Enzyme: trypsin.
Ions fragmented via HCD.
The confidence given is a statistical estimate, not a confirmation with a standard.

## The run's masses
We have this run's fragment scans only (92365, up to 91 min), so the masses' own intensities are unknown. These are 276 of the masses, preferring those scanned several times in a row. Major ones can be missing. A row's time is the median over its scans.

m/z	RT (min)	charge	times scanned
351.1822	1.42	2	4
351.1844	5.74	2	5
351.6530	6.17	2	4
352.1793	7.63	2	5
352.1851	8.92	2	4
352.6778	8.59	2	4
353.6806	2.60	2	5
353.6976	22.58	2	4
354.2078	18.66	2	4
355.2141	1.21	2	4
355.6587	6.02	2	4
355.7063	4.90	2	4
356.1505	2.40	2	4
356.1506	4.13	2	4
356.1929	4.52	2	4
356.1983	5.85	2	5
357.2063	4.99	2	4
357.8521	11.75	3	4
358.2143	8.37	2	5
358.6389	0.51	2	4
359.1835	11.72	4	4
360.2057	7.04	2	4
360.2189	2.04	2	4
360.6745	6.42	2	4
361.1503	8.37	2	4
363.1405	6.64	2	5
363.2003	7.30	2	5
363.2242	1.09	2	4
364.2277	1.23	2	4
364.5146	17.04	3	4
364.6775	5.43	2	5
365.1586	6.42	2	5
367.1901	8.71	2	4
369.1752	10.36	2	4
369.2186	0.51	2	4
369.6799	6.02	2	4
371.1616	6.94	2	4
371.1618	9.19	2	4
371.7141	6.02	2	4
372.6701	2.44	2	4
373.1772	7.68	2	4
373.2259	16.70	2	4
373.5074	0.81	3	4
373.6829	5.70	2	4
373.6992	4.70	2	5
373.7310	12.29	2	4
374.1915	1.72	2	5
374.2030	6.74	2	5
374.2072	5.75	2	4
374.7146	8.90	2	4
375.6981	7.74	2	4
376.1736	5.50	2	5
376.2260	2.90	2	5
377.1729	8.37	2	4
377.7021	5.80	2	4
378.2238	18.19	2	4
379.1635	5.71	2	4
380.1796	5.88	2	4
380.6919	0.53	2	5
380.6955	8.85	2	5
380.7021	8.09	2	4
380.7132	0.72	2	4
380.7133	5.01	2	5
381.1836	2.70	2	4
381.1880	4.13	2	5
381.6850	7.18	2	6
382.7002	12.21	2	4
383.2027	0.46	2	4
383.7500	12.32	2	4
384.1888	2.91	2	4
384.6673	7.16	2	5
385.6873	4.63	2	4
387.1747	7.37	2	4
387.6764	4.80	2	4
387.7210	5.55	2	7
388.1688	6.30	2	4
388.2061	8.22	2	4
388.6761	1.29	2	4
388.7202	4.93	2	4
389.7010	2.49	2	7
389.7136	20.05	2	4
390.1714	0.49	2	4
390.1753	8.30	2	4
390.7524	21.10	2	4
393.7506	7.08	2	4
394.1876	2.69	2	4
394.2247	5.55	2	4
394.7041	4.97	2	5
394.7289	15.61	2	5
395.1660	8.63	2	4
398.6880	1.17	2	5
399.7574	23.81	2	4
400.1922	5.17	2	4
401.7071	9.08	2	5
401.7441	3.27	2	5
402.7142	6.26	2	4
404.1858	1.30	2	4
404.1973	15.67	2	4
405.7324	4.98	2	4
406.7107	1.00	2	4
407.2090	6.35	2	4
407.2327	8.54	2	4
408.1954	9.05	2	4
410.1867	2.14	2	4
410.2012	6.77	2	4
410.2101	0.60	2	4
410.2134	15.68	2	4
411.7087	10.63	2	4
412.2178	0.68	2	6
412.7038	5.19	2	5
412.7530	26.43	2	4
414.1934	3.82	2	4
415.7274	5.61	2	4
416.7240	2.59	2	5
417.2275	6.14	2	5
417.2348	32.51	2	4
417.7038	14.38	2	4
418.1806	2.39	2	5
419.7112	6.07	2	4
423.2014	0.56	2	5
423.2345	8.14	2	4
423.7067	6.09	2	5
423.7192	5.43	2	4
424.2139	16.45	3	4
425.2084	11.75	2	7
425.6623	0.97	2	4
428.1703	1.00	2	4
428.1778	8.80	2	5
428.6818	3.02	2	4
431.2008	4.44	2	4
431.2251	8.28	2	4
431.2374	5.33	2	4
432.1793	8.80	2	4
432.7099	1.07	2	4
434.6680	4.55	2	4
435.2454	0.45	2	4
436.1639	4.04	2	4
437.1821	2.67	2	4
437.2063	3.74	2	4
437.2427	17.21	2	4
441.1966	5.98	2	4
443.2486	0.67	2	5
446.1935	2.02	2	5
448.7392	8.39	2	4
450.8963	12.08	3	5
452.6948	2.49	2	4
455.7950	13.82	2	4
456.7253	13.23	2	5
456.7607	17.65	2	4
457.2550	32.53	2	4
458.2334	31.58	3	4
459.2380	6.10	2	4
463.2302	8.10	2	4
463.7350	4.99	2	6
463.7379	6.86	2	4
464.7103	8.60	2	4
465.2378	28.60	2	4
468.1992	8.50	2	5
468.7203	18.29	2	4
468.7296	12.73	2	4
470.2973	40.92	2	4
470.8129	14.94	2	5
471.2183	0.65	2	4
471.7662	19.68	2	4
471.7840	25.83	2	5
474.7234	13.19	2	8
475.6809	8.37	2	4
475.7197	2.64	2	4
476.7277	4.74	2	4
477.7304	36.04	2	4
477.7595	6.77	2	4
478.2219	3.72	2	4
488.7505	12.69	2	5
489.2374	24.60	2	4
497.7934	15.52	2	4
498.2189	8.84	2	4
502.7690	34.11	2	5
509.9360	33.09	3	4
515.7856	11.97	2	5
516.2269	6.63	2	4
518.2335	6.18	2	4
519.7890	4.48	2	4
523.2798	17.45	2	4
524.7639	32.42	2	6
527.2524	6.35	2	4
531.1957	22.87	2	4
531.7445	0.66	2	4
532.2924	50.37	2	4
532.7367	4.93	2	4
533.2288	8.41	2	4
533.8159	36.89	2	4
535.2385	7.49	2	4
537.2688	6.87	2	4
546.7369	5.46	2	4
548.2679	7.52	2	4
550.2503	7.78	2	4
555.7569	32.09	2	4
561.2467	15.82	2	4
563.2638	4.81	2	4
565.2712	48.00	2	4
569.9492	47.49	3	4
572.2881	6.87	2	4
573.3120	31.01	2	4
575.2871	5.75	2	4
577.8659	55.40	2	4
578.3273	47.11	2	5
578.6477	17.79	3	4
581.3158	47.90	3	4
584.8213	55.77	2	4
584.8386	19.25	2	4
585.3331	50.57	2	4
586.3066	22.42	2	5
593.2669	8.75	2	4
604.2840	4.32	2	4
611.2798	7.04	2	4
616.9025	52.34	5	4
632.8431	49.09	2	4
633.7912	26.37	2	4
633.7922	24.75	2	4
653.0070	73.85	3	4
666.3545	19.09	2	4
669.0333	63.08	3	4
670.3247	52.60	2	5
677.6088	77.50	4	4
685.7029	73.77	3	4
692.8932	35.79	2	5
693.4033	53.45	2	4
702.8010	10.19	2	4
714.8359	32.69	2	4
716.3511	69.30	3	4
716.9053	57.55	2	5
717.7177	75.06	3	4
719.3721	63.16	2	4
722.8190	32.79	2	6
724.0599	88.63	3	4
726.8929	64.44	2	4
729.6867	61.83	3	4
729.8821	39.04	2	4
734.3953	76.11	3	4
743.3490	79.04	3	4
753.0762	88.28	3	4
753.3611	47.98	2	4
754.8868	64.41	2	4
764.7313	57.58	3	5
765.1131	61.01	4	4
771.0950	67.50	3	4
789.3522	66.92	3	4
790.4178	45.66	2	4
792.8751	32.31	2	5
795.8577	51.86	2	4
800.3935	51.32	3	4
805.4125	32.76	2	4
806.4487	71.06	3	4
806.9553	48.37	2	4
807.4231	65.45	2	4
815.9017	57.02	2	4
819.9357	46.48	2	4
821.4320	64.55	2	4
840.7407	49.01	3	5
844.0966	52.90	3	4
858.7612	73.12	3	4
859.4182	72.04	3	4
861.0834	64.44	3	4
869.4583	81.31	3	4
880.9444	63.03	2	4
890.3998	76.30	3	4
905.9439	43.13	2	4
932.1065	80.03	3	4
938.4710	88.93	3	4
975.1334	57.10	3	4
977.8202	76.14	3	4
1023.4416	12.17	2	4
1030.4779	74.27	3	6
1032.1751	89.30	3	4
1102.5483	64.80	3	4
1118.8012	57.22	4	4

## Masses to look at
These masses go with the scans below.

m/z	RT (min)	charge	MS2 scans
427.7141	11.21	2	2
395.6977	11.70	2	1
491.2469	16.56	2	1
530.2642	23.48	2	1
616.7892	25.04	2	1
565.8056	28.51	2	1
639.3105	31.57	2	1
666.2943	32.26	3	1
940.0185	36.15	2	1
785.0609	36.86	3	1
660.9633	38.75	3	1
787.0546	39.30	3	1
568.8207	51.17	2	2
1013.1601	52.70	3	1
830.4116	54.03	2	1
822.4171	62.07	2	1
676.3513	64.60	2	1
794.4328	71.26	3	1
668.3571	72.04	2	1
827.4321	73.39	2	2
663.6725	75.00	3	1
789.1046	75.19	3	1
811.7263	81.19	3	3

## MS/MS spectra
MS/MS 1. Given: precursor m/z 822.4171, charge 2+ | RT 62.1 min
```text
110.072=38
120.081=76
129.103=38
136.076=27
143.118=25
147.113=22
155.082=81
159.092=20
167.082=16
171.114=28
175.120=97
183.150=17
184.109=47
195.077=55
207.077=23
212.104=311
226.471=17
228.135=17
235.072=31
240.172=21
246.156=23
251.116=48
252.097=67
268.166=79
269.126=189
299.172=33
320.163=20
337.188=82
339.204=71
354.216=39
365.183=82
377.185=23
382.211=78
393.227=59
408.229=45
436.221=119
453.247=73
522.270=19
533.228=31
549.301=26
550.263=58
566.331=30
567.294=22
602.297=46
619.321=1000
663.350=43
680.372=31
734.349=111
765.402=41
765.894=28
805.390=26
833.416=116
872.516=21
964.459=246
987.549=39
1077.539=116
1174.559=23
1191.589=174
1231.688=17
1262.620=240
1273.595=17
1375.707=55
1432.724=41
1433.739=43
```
Ions assigned: 120.081 is imm. F, 143.118 is internal-GL-CO, 155.082 is internal-PG, 171.114 is internal-GL, 175.120 is y1, 184.109 is a2, 195.077 is b2-NH3, 212.104 is b2, 228.135 is internal-NL, 246.156 is y2, 251.116 is b3-H2O, 252.097 is b3-NH3, 268.166 is internal-PGL, 269.126 is b3, 299.172 is internal-LAN, 339.204 is internal-PGLA, 354.216 is a4, 365.183 is b4-NH3, 382.211 is b4, 393.227 is y3, 436.221 is b5-NH3, 453.247 is b5, 522.270 is y4, 550.263 is b6-NH3, 566.331 is internal-PGLANL, 567.294 is b6, 602.297 is y5-NH3, 619.321 is y5, 663.350 is b7-NH3, 680.372 is b7, 734.349 is y6, 765.402 is y14++, 833.416 is y7, 964.459 is y8, 1077.539 is y9, 1174.559 is y10-NH3, 1191.589 is y10, 1262.620 is y11, 1375.707 is y12, 1432.724 is y13, 1433.739 is y13 isotope
First choice: NPGLANLMVDPEFAR
Reliability: very strong

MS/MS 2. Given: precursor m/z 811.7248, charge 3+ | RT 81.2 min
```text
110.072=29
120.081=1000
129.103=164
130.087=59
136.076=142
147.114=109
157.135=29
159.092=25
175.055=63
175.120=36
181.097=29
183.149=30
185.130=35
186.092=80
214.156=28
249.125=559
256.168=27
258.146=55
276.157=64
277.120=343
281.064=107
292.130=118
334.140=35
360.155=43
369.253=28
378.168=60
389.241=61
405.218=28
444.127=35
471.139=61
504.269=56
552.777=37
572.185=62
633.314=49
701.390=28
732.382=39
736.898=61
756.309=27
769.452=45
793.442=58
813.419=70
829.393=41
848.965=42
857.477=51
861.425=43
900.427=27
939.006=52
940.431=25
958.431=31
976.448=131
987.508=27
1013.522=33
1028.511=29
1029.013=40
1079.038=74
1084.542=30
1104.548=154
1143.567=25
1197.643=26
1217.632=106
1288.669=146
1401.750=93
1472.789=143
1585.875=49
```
Ions assigned: nothing assigned
First choice: no peptide assigned

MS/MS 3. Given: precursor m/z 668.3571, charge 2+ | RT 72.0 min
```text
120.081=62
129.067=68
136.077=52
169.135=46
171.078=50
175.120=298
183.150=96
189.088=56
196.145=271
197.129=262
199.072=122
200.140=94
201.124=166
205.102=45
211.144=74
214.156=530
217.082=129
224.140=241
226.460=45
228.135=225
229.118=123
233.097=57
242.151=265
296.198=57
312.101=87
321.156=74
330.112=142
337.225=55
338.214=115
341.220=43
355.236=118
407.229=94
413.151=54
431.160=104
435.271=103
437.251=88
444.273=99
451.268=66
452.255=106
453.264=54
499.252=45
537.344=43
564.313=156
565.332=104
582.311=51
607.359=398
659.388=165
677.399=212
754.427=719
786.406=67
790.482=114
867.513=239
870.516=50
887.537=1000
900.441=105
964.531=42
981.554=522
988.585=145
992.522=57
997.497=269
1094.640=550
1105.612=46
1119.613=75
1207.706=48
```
Ions assigned: 120.081 is imm. F, 175.120 is y1, 189.088 is a2, 199.072 is b2-H2O, 217.082 is b2, 330.112 is b3-H2O, 431.160 is b4-H2O, 435.271 is y3, 444.273 is y7++, 564.313 is y4, 659.388 is y5-H2O, 677.399 is y5, 790.482 is y6, 870.516 is y7-NH3, 887.537 is y7, 988.585 is y8, 1119.613 is y9
First choice: ESMTPLLEFLR
Reliability: strong
Probable second peptide in the scan: QLLNIFGIVYR, 2+, precursor 668.39. Ions: 242.151 is b2, 355.236 is b3, 437.251 is y3, 607.359 is y5, 754.427 is y6, 867.513 is y7, 981.554 is y8, 1094.640 is y9

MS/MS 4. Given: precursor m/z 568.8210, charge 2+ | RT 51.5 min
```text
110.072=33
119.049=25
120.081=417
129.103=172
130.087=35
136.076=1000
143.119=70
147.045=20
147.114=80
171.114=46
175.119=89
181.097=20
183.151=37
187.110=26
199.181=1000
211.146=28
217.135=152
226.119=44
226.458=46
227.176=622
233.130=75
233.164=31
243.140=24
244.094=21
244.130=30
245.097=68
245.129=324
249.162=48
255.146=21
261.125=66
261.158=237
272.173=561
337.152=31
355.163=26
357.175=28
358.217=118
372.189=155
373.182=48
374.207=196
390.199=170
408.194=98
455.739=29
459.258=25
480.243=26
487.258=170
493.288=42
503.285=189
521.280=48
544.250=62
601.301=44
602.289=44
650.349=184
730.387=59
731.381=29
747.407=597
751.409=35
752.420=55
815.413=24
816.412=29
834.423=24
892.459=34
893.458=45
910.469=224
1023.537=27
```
Ions assigned: 120.081 is imm. F, 129.103 is y1-H2O, 130.087 is y1-NH3, 136.076 is imm. Y, 147.114 is y1, 199.181 is a2, 217.135 is internal-PF-CO, 227.176 is b2, 233.130 is internal-YP-CO, 243.140 is y4-H2O++, 244.094 is internal-EN, 244.130 is y2-NH3, 245.129 is internal-PF, 261.125 is internal-YP, 261.158 is y2, 358.217 is internal-PFI, 372.189 is y3-H2O, 374.207 is y6++, 390.199 is y3, 408.194 is internal-YPF, 455.739 is y7++, 487.258 is internal-PFIE, 503.285 is y4, 521.280 is internal-LYPF, 601.301 is internal-PFIEN, 650.349 is y5, 730.387 is y6-NH3, 747.407 is y6, 892.459 is y7-H2O, 910.469 is y7
First choice: LLYPFIENK
Reliability: very strong

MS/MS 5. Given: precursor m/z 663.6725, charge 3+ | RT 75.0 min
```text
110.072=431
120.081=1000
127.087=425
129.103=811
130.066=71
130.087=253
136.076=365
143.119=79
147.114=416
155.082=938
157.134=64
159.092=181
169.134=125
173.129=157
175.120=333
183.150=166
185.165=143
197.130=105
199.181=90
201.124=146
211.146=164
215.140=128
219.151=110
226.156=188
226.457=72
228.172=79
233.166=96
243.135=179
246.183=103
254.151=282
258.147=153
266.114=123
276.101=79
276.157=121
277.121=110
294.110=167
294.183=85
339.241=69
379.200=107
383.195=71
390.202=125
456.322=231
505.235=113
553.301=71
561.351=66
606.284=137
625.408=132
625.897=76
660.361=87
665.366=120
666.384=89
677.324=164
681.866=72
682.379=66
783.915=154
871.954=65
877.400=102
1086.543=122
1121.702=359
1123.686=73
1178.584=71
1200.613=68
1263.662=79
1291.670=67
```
Ions assigned: 110.072 is imm. H, 120.081 is imm. F, 173.129 is a2, 175.120 is y1, 201.124 is b2, 390.202 is internal-LEF, 505.235 is y5, 606.284 is y6, 677.324 is y7, 1086.543 is b9
First choice: SIDFHPLEFLLATGSADR
Reliability: strong

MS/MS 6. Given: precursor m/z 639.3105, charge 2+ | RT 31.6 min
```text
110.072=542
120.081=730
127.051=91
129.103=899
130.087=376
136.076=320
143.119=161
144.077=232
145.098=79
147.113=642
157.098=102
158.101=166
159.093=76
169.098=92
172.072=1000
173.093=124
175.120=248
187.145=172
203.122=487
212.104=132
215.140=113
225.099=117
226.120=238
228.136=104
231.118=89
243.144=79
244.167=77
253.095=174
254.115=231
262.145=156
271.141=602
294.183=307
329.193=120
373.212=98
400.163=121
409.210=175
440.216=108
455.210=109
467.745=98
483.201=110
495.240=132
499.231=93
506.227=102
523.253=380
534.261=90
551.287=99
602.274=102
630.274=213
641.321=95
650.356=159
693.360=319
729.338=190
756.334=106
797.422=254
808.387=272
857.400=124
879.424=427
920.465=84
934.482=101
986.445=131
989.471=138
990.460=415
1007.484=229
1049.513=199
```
Ions assigned: 120.081 is imm. F, 129.103 is y1-H2O, 130.087 is y1-NH3, 144.077 is a2, 147.113 is y1, 157.098 is internal-GV, 172.072 is b2, 228.136 is internal-VQ, 243.144 is a3, 254.115 is b3-NH3, 262.145 is y2, 271.141 is b3, 409.210 is y3, 440.216 is y8++, 495.240 is y9-H2O++, 506.227 is y4-NH3, 523.253 is y4, 693.360 is y6, 808.387 is y7, 879.424 is y8, 989.471 is y9-H2O, 990.460 is y9-NH3, 1007.484 is y9
First choice: NGVQADGINFDK
Reliability: very strong

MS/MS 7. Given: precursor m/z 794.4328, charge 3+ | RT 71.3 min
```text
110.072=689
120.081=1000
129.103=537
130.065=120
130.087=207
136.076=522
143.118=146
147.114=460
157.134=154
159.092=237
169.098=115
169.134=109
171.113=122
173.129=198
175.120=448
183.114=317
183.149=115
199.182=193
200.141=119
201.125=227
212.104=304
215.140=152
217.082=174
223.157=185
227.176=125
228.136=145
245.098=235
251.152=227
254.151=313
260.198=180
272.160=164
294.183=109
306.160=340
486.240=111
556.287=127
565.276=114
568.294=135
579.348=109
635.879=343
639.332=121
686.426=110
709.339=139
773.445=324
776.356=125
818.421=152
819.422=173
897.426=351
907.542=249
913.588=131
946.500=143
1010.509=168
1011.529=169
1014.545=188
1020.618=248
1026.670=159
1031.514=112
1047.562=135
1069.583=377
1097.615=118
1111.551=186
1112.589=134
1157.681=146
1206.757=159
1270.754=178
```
Ions assigned: 110.072 is imm. H, 129.103 is y1-H2O, 130.087 is y1-NH3, 147.114 is y1, 223.157 is a2, 251.152 is b2, 254.151 is internal-GIT-H2O, 260.198 is y2, 272.160 is internal-GIT, 486.240 is internal-PM[Oxidation]LQ, 556.287 is b12++, 568.294 is b5, 635.879 is y11++, 639.332 is b6, 897.426 is b10, 913.588 is y8, 1010.509 is b11, 1026.670 is y9, 1047.562 is b12-CH4SO, 1111.551 is b12, 1206.757 is y11-CH4SO, 1270.754 is y11
First choice: HIGM[Oxidation]IAGGSGITPM[Oxidation]LQVIEAILK
Reliability: strong

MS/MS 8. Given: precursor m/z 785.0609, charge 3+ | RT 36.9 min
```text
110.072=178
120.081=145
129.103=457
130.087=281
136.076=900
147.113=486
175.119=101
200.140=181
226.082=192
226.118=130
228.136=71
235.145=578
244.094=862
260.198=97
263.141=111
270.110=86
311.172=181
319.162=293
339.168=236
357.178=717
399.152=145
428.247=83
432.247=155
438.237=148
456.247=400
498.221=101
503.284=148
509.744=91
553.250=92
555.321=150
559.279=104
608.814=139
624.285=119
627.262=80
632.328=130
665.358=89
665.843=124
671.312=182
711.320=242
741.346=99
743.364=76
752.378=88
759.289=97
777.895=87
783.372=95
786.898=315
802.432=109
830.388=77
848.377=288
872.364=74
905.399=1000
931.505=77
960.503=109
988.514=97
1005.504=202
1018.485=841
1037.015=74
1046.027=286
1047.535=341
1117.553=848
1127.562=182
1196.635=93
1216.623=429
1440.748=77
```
Ions assigned: 129.103 is y1-H2O, 130.087 is y1-NH3, 136.076 is imm. Y, 147.113 is y1, 235.145 is a2, 263.141 is b2, 319.162 is y3, 357.178 is internal-AIGD, 432.247 is y4, 503.284 is y5, 632.328 is y6, 665.843 is y13-H2O++, 802.432 is y8, 960.503 is y10, 988.514 is y18++, 1005.504 is b8, 1037.015 is y19-H2O++, 1046.027 is y19++, 1047.535 is y11, 1127.562 is y20++
First choice: VYDDEVRKW[Oxidation]VSGTGIEAIGDK
Reliability: moderate

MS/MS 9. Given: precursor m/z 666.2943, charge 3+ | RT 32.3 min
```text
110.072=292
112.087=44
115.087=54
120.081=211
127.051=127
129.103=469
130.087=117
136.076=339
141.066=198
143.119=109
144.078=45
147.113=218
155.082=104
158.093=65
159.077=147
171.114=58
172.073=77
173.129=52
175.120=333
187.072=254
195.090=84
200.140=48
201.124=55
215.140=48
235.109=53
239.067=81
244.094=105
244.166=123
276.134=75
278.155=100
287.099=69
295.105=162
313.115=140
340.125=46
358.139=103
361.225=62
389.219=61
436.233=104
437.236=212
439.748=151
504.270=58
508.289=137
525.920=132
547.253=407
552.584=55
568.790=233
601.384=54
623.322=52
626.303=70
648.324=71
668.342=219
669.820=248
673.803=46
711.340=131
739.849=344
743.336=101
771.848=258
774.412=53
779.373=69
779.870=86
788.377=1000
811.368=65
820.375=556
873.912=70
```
Ions assigned: 112.087 is imm. R-NH3, 120.081 is imm. F, 158.093 is y1-NH3, 159.077 is a2, 175.120 is y1, 187.072 is b2, 244.094 is b3, 287.099 is internal-DGN, 340.125 is b4-H2O, 358.139 is b4, 361.225 is y3, 439.748 is y7++, 504.270 is y8++, 508.289 is y4, 568.790 is y9++, 623.322 is y5, 626.303 is y10++, 669.820 is y11++, 711.340 is y12-CH4SO++, 739.849 is y13-CH4SO++, 743.336 is y12++, 771.848 is y13++, 788.377 is y14-CH4SO++, 811.368 is y14-H2O++, 820.375 is y14++
First choice: ADGNPGM[Oxidation]SDEEVRDFVSR
Reliability: very strong

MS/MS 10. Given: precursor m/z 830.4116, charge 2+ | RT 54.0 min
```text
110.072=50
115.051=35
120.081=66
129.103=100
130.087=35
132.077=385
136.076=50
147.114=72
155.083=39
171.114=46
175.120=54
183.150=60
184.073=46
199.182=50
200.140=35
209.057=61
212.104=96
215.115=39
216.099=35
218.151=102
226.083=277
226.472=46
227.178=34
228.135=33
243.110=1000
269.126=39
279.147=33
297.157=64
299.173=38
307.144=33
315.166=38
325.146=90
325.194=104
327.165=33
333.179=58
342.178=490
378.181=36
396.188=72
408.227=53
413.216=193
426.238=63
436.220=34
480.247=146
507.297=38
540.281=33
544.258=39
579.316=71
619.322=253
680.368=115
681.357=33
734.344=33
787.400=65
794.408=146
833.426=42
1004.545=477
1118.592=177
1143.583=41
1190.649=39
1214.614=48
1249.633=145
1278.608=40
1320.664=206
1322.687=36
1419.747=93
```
Relative to scan 1, the neutral mass is about 15.99 Da heavier. The peaks in common include scan 1's b2, b3, b7, y1, y5, y6 and y7. Shifted by that mass: scan 1's y11 to 1278.608.
Ions assigned: 120.081 is imm. F, 175.120 is y1, 212.104 is b2, 269.126 is b3, 436.220 is b5-NH3, 619.322 is y5, 680.368 is b7, 734.344 is y6, 833.426 is y7, 1143.583 is y10-CH4SO, 1214.614 is y11-CH4SO, 1278.608 is y11
First choice: NPGLANLM[Oxidation]VDPEFAR
Reliability: strong

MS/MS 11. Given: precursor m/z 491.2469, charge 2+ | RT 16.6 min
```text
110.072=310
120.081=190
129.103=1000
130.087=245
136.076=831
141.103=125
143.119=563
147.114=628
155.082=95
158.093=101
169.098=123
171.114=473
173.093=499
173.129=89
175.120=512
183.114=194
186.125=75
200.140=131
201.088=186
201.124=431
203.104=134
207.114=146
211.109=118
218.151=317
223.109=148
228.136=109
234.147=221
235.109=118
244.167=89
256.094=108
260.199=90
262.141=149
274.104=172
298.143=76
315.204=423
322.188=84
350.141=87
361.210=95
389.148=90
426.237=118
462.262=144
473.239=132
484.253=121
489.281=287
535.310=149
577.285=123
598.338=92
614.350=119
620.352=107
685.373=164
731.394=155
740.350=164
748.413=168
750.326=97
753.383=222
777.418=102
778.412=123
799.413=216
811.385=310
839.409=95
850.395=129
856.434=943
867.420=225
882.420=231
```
Ions assigned: 129.103 is y1-H2O, 130.087 is y1-NH3, 136.076 is imm. Y, 143.119 is a2, 147.114 is y1, 171.114 is b2, 262.141 is y2, 361.210 is y3, 462.262 is y4, 577.285 is y5, 740.350 is y6, 811.385 is y7, 882.420 is y8
First choice: VAAYDTVDK
Reliability: very strong

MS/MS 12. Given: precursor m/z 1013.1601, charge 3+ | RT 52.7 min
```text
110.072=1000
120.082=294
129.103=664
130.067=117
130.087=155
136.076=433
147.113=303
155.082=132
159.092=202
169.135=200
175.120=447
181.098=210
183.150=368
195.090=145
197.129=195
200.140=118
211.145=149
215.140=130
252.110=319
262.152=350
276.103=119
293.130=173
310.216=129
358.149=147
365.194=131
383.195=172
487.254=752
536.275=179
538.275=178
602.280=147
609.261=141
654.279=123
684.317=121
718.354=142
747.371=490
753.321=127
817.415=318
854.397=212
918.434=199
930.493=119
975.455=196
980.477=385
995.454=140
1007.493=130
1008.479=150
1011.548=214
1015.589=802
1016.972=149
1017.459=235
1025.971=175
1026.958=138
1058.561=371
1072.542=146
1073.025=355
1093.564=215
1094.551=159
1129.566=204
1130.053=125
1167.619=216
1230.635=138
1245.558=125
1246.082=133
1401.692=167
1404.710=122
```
Ions assigned: 110.072 is imm. H, 120.082 is imm. F, 136.076 is imm. Y, 175.120 is y1, 262.152 is y2, 365.194 is internal-NHL, 538.275 is y10-H2O++, 654.279 is b13-H2O++, 718.354 is y7, 817.415 is y8, 980.477 is y9, 1007.493 is precursor-NH3+++, 1072.542 is y21++, 1093.564 is y10, 1230.635 is y11, 1401.692 is y13
First choice: DTFRDDGSTASTAVLVGNHLYVANVGDSR
Reliability: strong

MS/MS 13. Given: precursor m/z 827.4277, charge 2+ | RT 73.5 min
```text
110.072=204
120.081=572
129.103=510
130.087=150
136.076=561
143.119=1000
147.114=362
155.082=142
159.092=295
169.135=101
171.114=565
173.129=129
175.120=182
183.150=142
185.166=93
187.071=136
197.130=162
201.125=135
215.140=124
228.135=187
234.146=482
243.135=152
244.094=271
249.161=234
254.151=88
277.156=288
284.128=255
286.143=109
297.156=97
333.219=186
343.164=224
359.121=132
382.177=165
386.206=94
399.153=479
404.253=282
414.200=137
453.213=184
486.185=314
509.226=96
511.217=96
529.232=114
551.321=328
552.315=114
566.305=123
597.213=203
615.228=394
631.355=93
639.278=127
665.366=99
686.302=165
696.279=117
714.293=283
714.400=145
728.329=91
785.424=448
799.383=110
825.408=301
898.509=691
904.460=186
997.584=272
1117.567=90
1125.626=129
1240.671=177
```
Ions assigned: 120.081 is imm. F, 129.103 is y1-H2O, 130.087 is y1-NH3, 136.076 is imm. Y, 143.119 is a2, 147.114 is y1, 171.114 is b2, 187.071 is internal-DA, 228.135 is b3, 234.146 is y2, 244.094 is internal-DQ, 286.143 is internal-LGD, 333.219 is y3, 343.164 is b4, 359.121 is internal-GDAD, 382.177 is internal-AYF, 386.206 is a5, 404.253 is y4, 414.200 is b5, 453.213 is internal-AYFA, 511.217 is b6-H2O, 529.232 is b6, 551.321 is y5, 639.278 is b7-H2O, 785.424 is y7, 898.509 is y8, 997.584 is y9, 1125.626 is y10, 1240.671 is y11
First choice: GLGDADQVLAYFAVSK
Reliability: very strong

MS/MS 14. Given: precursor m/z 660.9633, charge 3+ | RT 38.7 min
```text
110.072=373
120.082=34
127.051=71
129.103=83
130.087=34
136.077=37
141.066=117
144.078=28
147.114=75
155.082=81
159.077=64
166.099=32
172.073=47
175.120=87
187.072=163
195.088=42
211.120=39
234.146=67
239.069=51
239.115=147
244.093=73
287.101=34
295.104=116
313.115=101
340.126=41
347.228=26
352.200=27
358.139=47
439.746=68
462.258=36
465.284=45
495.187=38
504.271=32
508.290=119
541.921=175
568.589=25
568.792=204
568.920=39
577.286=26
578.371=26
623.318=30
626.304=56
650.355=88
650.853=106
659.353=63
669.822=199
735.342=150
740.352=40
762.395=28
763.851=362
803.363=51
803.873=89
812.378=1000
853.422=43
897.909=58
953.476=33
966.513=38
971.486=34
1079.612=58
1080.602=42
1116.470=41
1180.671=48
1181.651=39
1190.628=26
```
Against scan 9, this peptide measures about 15.99 Da lighter. Shared peaks include that scan's y1, y4, y5, y7++, y8++, y9++, y10++ and y11++. Shifted by that mass, divided by the ion's charge: that scan's y12++ to 735.342, y13++ to 763.851, y14++ to 812.378.
Ions assigned: 120.082 is imm. F, 144.078 is internal-GN-CO, 155.082 is internal-PG, 159.077 is a2, 172.073 is internal-GN, 175.120 is y1, 187.072 is b2, 244.093 is b3, 287.101 is internal-DGN, 340.126 is b4-H2O, 358.139 is b4, 439.746 is y7++, 495.187 is b6-NH3, 504.271 is y8++, 508.290 is y4, 568.792 is y9++, 623.318 is y5, 626.304 is y10++, 669.822 is y11++, 735.342 is y12++, 762.395 is y6-NH3, 763.851 is y13++, 803.873 is y14-NH3++, 812.378 is y14++, 897.909 is y16++
First choice: ADGNPGMSDEEVRDFVSR
Reliability: very strong

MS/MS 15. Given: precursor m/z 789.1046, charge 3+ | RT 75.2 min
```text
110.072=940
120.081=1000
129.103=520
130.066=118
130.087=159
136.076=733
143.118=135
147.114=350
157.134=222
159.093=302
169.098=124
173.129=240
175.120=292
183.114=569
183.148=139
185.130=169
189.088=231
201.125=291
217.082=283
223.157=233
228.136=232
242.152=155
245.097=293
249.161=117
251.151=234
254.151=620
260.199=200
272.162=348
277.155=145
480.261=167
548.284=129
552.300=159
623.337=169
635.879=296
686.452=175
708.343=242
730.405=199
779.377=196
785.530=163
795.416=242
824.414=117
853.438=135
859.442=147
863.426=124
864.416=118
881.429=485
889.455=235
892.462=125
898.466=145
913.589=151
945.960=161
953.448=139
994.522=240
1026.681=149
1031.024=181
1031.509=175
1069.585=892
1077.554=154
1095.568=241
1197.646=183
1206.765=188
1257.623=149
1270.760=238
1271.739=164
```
Compared with scan 7, the neutral mass is about 15.98 Da lighter. Shared peaks include scan 7's b2, y1, y2, y11 and y11++. Moved by the same mass: that scan's b5 to 552.300, b6 to 623.337, b10 to 881.429, b11 to 994.522, b12 to 1095.568.
Ions assigned: 110.072 is imm. H, 129.103 is y1-H2O, 130.087 is y1-NH3, 147.114 is y1, 223.157 is a2, 242.152 is internal-IAG, 251.151 is b2, 254.151 is internal-GIT-H2O, 260.199 is y2, 272.162 is internal-GIT, 548.284 is b12++, 552.300 is b5, 623.337 is b6, 635.879 is y11++, 686.452 is y6, 824.414 is b9, 853.438 is a10, 863.426 is b10-H2O, 881.429 is b10, 994.522 is b11, 1077.554 is b12-H2O, 1095.568 is b12, 1270.760 is y11
First choice: HIGMIAGGSGITPM[Oxidation]LQVIEAILK
Reliability: very strong

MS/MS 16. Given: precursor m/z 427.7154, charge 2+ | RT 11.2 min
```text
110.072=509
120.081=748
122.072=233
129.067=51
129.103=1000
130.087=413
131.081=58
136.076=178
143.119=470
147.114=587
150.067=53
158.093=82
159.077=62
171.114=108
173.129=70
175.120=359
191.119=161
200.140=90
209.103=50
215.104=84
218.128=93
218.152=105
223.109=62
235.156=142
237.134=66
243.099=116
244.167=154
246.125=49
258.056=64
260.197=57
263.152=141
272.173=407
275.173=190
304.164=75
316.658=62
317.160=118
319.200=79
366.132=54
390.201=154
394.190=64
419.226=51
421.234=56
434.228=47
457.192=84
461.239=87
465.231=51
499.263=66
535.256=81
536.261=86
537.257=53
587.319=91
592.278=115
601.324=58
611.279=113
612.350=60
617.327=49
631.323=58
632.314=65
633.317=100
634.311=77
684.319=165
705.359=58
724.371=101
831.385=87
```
Ions assigned: 129.103 is y1-H2O, 130.087 is y1-NH3, 136.076 is imm. Y, 143.119 is a2, 147.114 is y1, 171.114 is b2, 200.140 is y2-H2O, 209.103 is y4-NH3++, 218.152 is y2, 319.200 is y3, 366.132 is internal-SYD, 434.228 is y4, 684.319 is y6
First choice: AVSYDTAK
Reliability: strong

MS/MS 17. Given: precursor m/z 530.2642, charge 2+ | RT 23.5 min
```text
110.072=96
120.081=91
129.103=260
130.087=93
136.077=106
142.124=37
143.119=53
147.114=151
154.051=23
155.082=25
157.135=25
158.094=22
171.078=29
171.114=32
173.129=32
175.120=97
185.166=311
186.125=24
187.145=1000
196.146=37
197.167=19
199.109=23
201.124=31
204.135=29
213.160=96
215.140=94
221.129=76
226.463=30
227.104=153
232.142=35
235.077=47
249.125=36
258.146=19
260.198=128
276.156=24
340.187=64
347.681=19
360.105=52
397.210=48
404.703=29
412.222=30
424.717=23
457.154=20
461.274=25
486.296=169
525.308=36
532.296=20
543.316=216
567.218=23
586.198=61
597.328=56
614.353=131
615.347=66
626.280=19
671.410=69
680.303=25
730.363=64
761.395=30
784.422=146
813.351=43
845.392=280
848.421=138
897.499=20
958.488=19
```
Ions assigned: 129.103 is y1-H2O, 130.087 is y1-NH3, 147.114 is y1, 187.145 is a2, 215.140 is b2, 260.198 is y2, 340.187 is internal-PEI, 360.105 is internal-DDE, 486.296 is y4, 597.328 is y5-H2O, 730.363 is y6, 845.392 is y7
First choice: TIDDEPEIK
Reliability: very strong

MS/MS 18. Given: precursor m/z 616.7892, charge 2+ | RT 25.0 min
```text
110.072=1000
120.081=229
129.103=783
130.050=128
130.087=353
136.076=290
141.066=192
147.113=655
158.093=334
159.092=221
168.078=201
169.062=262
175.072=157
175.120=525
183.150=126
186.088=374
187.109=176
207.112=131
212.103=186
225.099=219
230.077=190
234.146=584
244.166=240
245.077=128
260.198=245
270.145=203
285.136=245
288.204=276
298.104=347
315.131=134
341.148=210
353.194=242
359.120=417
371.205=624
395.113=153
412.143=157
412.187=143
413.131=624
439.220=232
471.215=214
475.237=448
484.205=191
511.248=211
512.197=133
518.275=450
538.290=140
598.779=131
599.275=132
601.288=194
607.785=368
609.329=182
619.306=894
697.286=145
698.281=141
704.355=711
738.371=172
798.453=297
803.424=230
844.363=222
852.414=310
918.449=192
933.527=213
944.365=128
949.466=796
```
Ions assigned: 110.072 is imm. H, 120.081 is imm. F, 129.103 is y1-H2O, 130.087 is y1-NH3, 147.113 is y1, 158.093 is a2, 159.092 is imm. W, 168.078 is b2-H2O, 169.062 is b2-NH3, 186.088 is b2, 225.099 is internal-HS, 234.146 is y2, 245.077 is internal-ED, 285.136 is internal-FH, 298.104 is b3-NH3, 315.131 is b3, 353.194 is y3-H2O, 371.205 is y3, 412.143 is b4-H2O, 413.131 is b4-NH3, 471.215 is internal-WFH, 512.197 is b5-NH3, 518.275 is y4, 607.785 is precursor-H2O++, 698.281 is b6-NH3, 704.355 is y5, 803.424 is y6, 844.363 is b7-H2O, 918.449 is y7
First choice: QGEDVWFHSK
Reliability: very strong

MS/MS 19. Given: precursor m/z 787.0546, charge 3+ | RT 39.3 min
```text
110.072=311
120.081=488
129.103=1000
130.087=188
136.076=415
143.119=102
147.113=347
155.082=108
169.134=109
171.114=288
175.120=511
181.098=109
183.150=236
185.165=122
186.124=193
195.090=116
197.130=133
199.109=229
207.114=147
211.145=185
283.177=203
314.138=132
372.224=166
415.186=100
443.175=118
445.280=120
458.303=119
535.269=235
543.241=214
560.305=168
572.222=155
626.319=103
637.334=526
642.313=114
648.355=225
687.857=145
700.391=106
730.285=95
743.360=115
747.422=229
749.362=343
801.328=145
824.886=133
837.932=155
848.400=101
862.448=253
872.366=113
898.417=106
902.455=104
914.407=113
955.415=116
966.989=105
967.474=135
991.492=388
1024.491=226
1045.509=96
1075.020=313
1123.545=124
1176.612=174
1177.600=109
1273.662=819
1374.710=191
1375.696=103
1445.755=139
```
Ions assigned: 155.082 is internal-PG, 171.114 is internal-PT-CO, 175.120 is y1, 181.098 is internal-PT-H2O, 183.150 is a2, 186.124 is internal-GK, 199.109 is internal-PT, 211.145 is b2, 283.177 is internal-PGK, 314.138 is internal-PTD, 535.269 is y5, 560.305 is y10++, 572.222 is internal-PTDEE, 626.319 is internal-PGKEDV, 637.334 is y12++, 648.355 is y6, 687.857 is y13++, 747.422 is y7, 749.362 is b15++, 837.932 is y17++, 862.448 is y8, 902.455 is y18++, 914.407 is b9, 966.989 is y19++, 991.492 is y9, 1024.491 is y20++, 1075.020 is y21++, 1123.545 is y22++, 1176.612 is y11, 1273.662 is y12, 1374.710 is y13, 1445.755 is y14
First choice: IPTDEESAAATPGKEDVIAM[Oxidation]AAR
Reliability: very strong

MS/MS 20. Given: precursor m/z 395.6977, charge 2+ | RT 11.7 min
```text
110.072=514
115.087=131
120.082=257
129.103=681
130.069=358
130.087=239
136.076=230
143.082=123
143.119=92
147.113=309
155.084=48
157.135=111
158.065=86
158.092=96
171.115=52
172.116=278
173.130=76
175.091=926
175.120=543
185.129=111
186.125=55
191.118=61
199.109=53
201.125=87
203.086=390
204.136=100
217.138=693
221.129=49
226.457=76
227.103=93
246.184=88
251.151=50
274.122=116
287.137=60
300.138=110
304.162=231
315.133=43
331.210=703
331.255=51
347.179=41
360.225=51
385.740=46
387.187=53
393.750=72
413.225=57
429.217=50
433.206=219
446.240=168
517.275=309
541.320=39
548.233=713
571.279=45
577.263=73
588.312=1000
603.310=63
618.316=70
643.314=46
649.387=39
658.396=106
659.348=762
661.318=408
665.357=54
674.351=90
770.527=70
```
Ions assigned: 158.092 is y1-NH3, 175.091 is a2, 175.120 is y1, 203.086 is b2, 274.122 is b3, 287.137 is y2-NH3, 304.162 is y2, 387.187 is precursor-NH3++, 446.240 is y4, 517.275 is y5, 588.312 is y6, 659.348 is y7
First choice: MAAAAAER
Reliability: strong

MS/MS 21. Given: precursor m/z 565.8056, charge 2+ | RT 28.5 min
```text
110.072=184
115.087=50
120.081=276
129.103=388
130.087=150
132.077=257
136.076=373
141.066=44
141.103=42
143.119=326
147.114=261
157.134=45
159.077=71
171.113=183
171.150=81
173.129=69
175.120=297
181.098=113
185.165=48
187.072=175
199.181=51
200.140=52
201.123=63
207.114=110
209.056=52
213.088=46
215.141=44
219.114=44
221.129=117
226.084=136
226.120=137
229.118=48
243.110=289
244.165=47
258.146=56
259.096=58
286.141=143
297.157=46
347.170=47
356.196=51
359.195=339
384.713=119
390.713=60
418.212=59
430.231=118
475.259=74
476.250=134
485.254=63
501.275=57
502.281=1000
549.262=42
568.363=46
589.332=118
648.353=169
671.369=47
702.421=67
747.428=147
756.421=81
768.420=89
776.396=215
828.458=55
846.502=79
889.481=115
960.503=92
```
Ions assigned: 129.103 is y1-H2O, 130.087 is y1-NH3, 143.119 is a2, 147.114 is y1, 171.113 is b2, 200.140 is y2-H2O, 201.123 is y2-NH3, 476.250 is y5, 589.332 is y6, 702.421 is y7, 960.503 is y9
First choice: AVEEILSGNAK
Reliability: very strong
Probable second peptide in the scan: NQIGAFAAPDK, 2+, precursor 566.29. Ions: 243.110 is b2, 356.196 is b3, 359.195 is y3, 430.231 is y4, 776.396 is y8, 889.481 is y9

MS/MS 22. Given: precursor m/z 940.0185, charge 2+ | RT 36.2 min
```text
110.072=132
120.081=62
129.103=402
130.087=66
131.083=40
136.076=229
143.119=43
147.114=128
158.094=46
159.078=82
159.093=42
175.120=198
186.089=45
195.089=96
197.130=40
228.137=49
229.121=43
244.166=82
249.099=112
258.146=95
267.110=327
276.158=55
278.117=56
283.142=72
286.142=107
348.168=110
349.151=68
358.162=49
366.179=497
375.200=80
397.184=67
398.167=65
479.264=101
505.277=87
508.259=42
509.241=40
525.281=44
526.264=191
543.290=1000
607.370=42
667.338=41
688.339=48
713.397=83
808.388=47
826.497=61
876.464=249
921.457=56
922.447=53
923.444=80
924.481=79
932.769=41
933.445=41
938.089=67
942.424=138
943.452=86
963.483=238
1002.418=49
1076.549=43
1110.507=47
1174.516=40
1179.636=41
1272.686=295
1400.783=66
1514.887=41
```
Ions assigned: nothing assigned
First choice: no reliable match

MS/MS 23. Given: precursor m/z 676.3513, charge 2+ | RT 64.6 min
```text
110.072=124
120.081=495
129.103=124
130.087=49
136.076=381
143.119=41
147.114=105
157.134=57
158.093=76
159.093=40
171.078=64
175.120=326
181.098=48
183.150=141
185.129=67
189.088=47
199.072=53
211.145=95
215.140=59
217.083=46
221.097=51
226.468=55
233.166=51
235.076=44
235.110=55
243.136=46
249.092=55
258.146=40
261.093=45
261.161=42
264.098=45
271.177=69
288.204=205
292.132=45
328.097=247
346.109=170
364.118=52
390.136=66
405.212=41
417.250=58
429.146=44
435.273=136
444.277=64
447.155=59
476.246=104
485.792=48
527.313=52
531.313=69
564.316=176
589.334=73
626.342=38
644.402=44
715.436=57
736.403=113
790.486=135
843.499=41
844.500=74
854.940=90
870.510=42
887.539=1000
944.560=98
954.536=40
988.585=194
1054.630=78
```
Against scan 3, the neutral mass is about 15.99 Da heavier. The peaks in common include scan 3's b2, y1, y3, y4, y6, y7, y7++ and y8.
Ions assigned: 120.081 is imm. F, 158.093 is y1-NH3, 175.120 is y1, 183.150 is internal-PL-CO, 189.088 is a2, 199.072 is b2-H2O, 211.145 is internal-PL, 215.140 is internal-LE-CO, 217.083 is b2, 221.097 is internal-M[Oxidation]T-CO, 233.166 is internal-FL-CO, 235.076 is internal-SM[Oxidation], 243.136 is internal-LE, 249.092 is internal-M[Oxidation]T, 261.161 is internal-FL, 271.177 is y2-NH3, 288.204 is y2, 346.109 is b3-H2O, 364.118 is b3, 435.273 is y3, 444.277 is y7++, 447.155 is b4-H2O, 485.792 is y8-H2O++, 564.316 is y4, 790.486 is y6, 870.510 is y7-NH3, 887.539 is y7, 988.585 is y8
First choice: ESM[Oxidation]TPLLEFLR
Reliability: very strong

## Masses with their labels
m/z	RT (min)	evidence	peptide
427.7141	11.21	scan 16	AVSYDTAK
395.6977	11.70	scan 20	MAAAAAER
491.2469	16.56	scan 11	VAAYDTVDK
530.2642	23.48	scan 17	TIDDEPEIK
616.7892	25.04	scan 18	QGEDVWFHSK
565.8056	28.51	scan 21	AVEEILSGNAK
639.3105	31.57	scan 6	NGVQADGINFDK
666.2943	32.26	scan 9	ADGNPGM[Oxidation]SDEEVRDFVSR
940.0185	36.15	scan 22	unknown
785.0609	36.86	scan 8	VYDDEVRKW[Oxidation]VSGTGIEAIGDK (uncertain)
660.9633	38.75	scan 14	ADGNPGMSDEEVRDFVSR
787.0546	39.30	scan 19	IPTDEESAAATPGKEDVIAM[Oxidation]AAR
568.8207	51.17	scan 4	LLYPFIENK
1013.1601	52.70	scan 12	DTFRDDGSTASTAVLVGNHLYVANVGDSR
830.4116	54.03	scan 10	NPGLANLM[Oxidation]VDPEFAR
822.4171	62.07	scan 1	NPGLANLMVDPEFAR
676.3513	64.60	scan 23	ESM[Oxidation]TPLLEFLR
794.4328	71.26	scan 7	HIGM[Oxidation]IAGGSGITPM[Oxidation]LQVIEAILK
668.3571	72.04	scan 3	ESMTPLLEFLR
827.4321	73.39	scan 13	GLGDADQVLAYFAVSK
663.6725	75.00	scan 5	SIDFHPLEFLLATGSADR
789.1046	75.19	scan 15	HIGMIAGGSGITPM[Oxidation]LQVIEAILK
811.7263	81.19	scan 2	unknown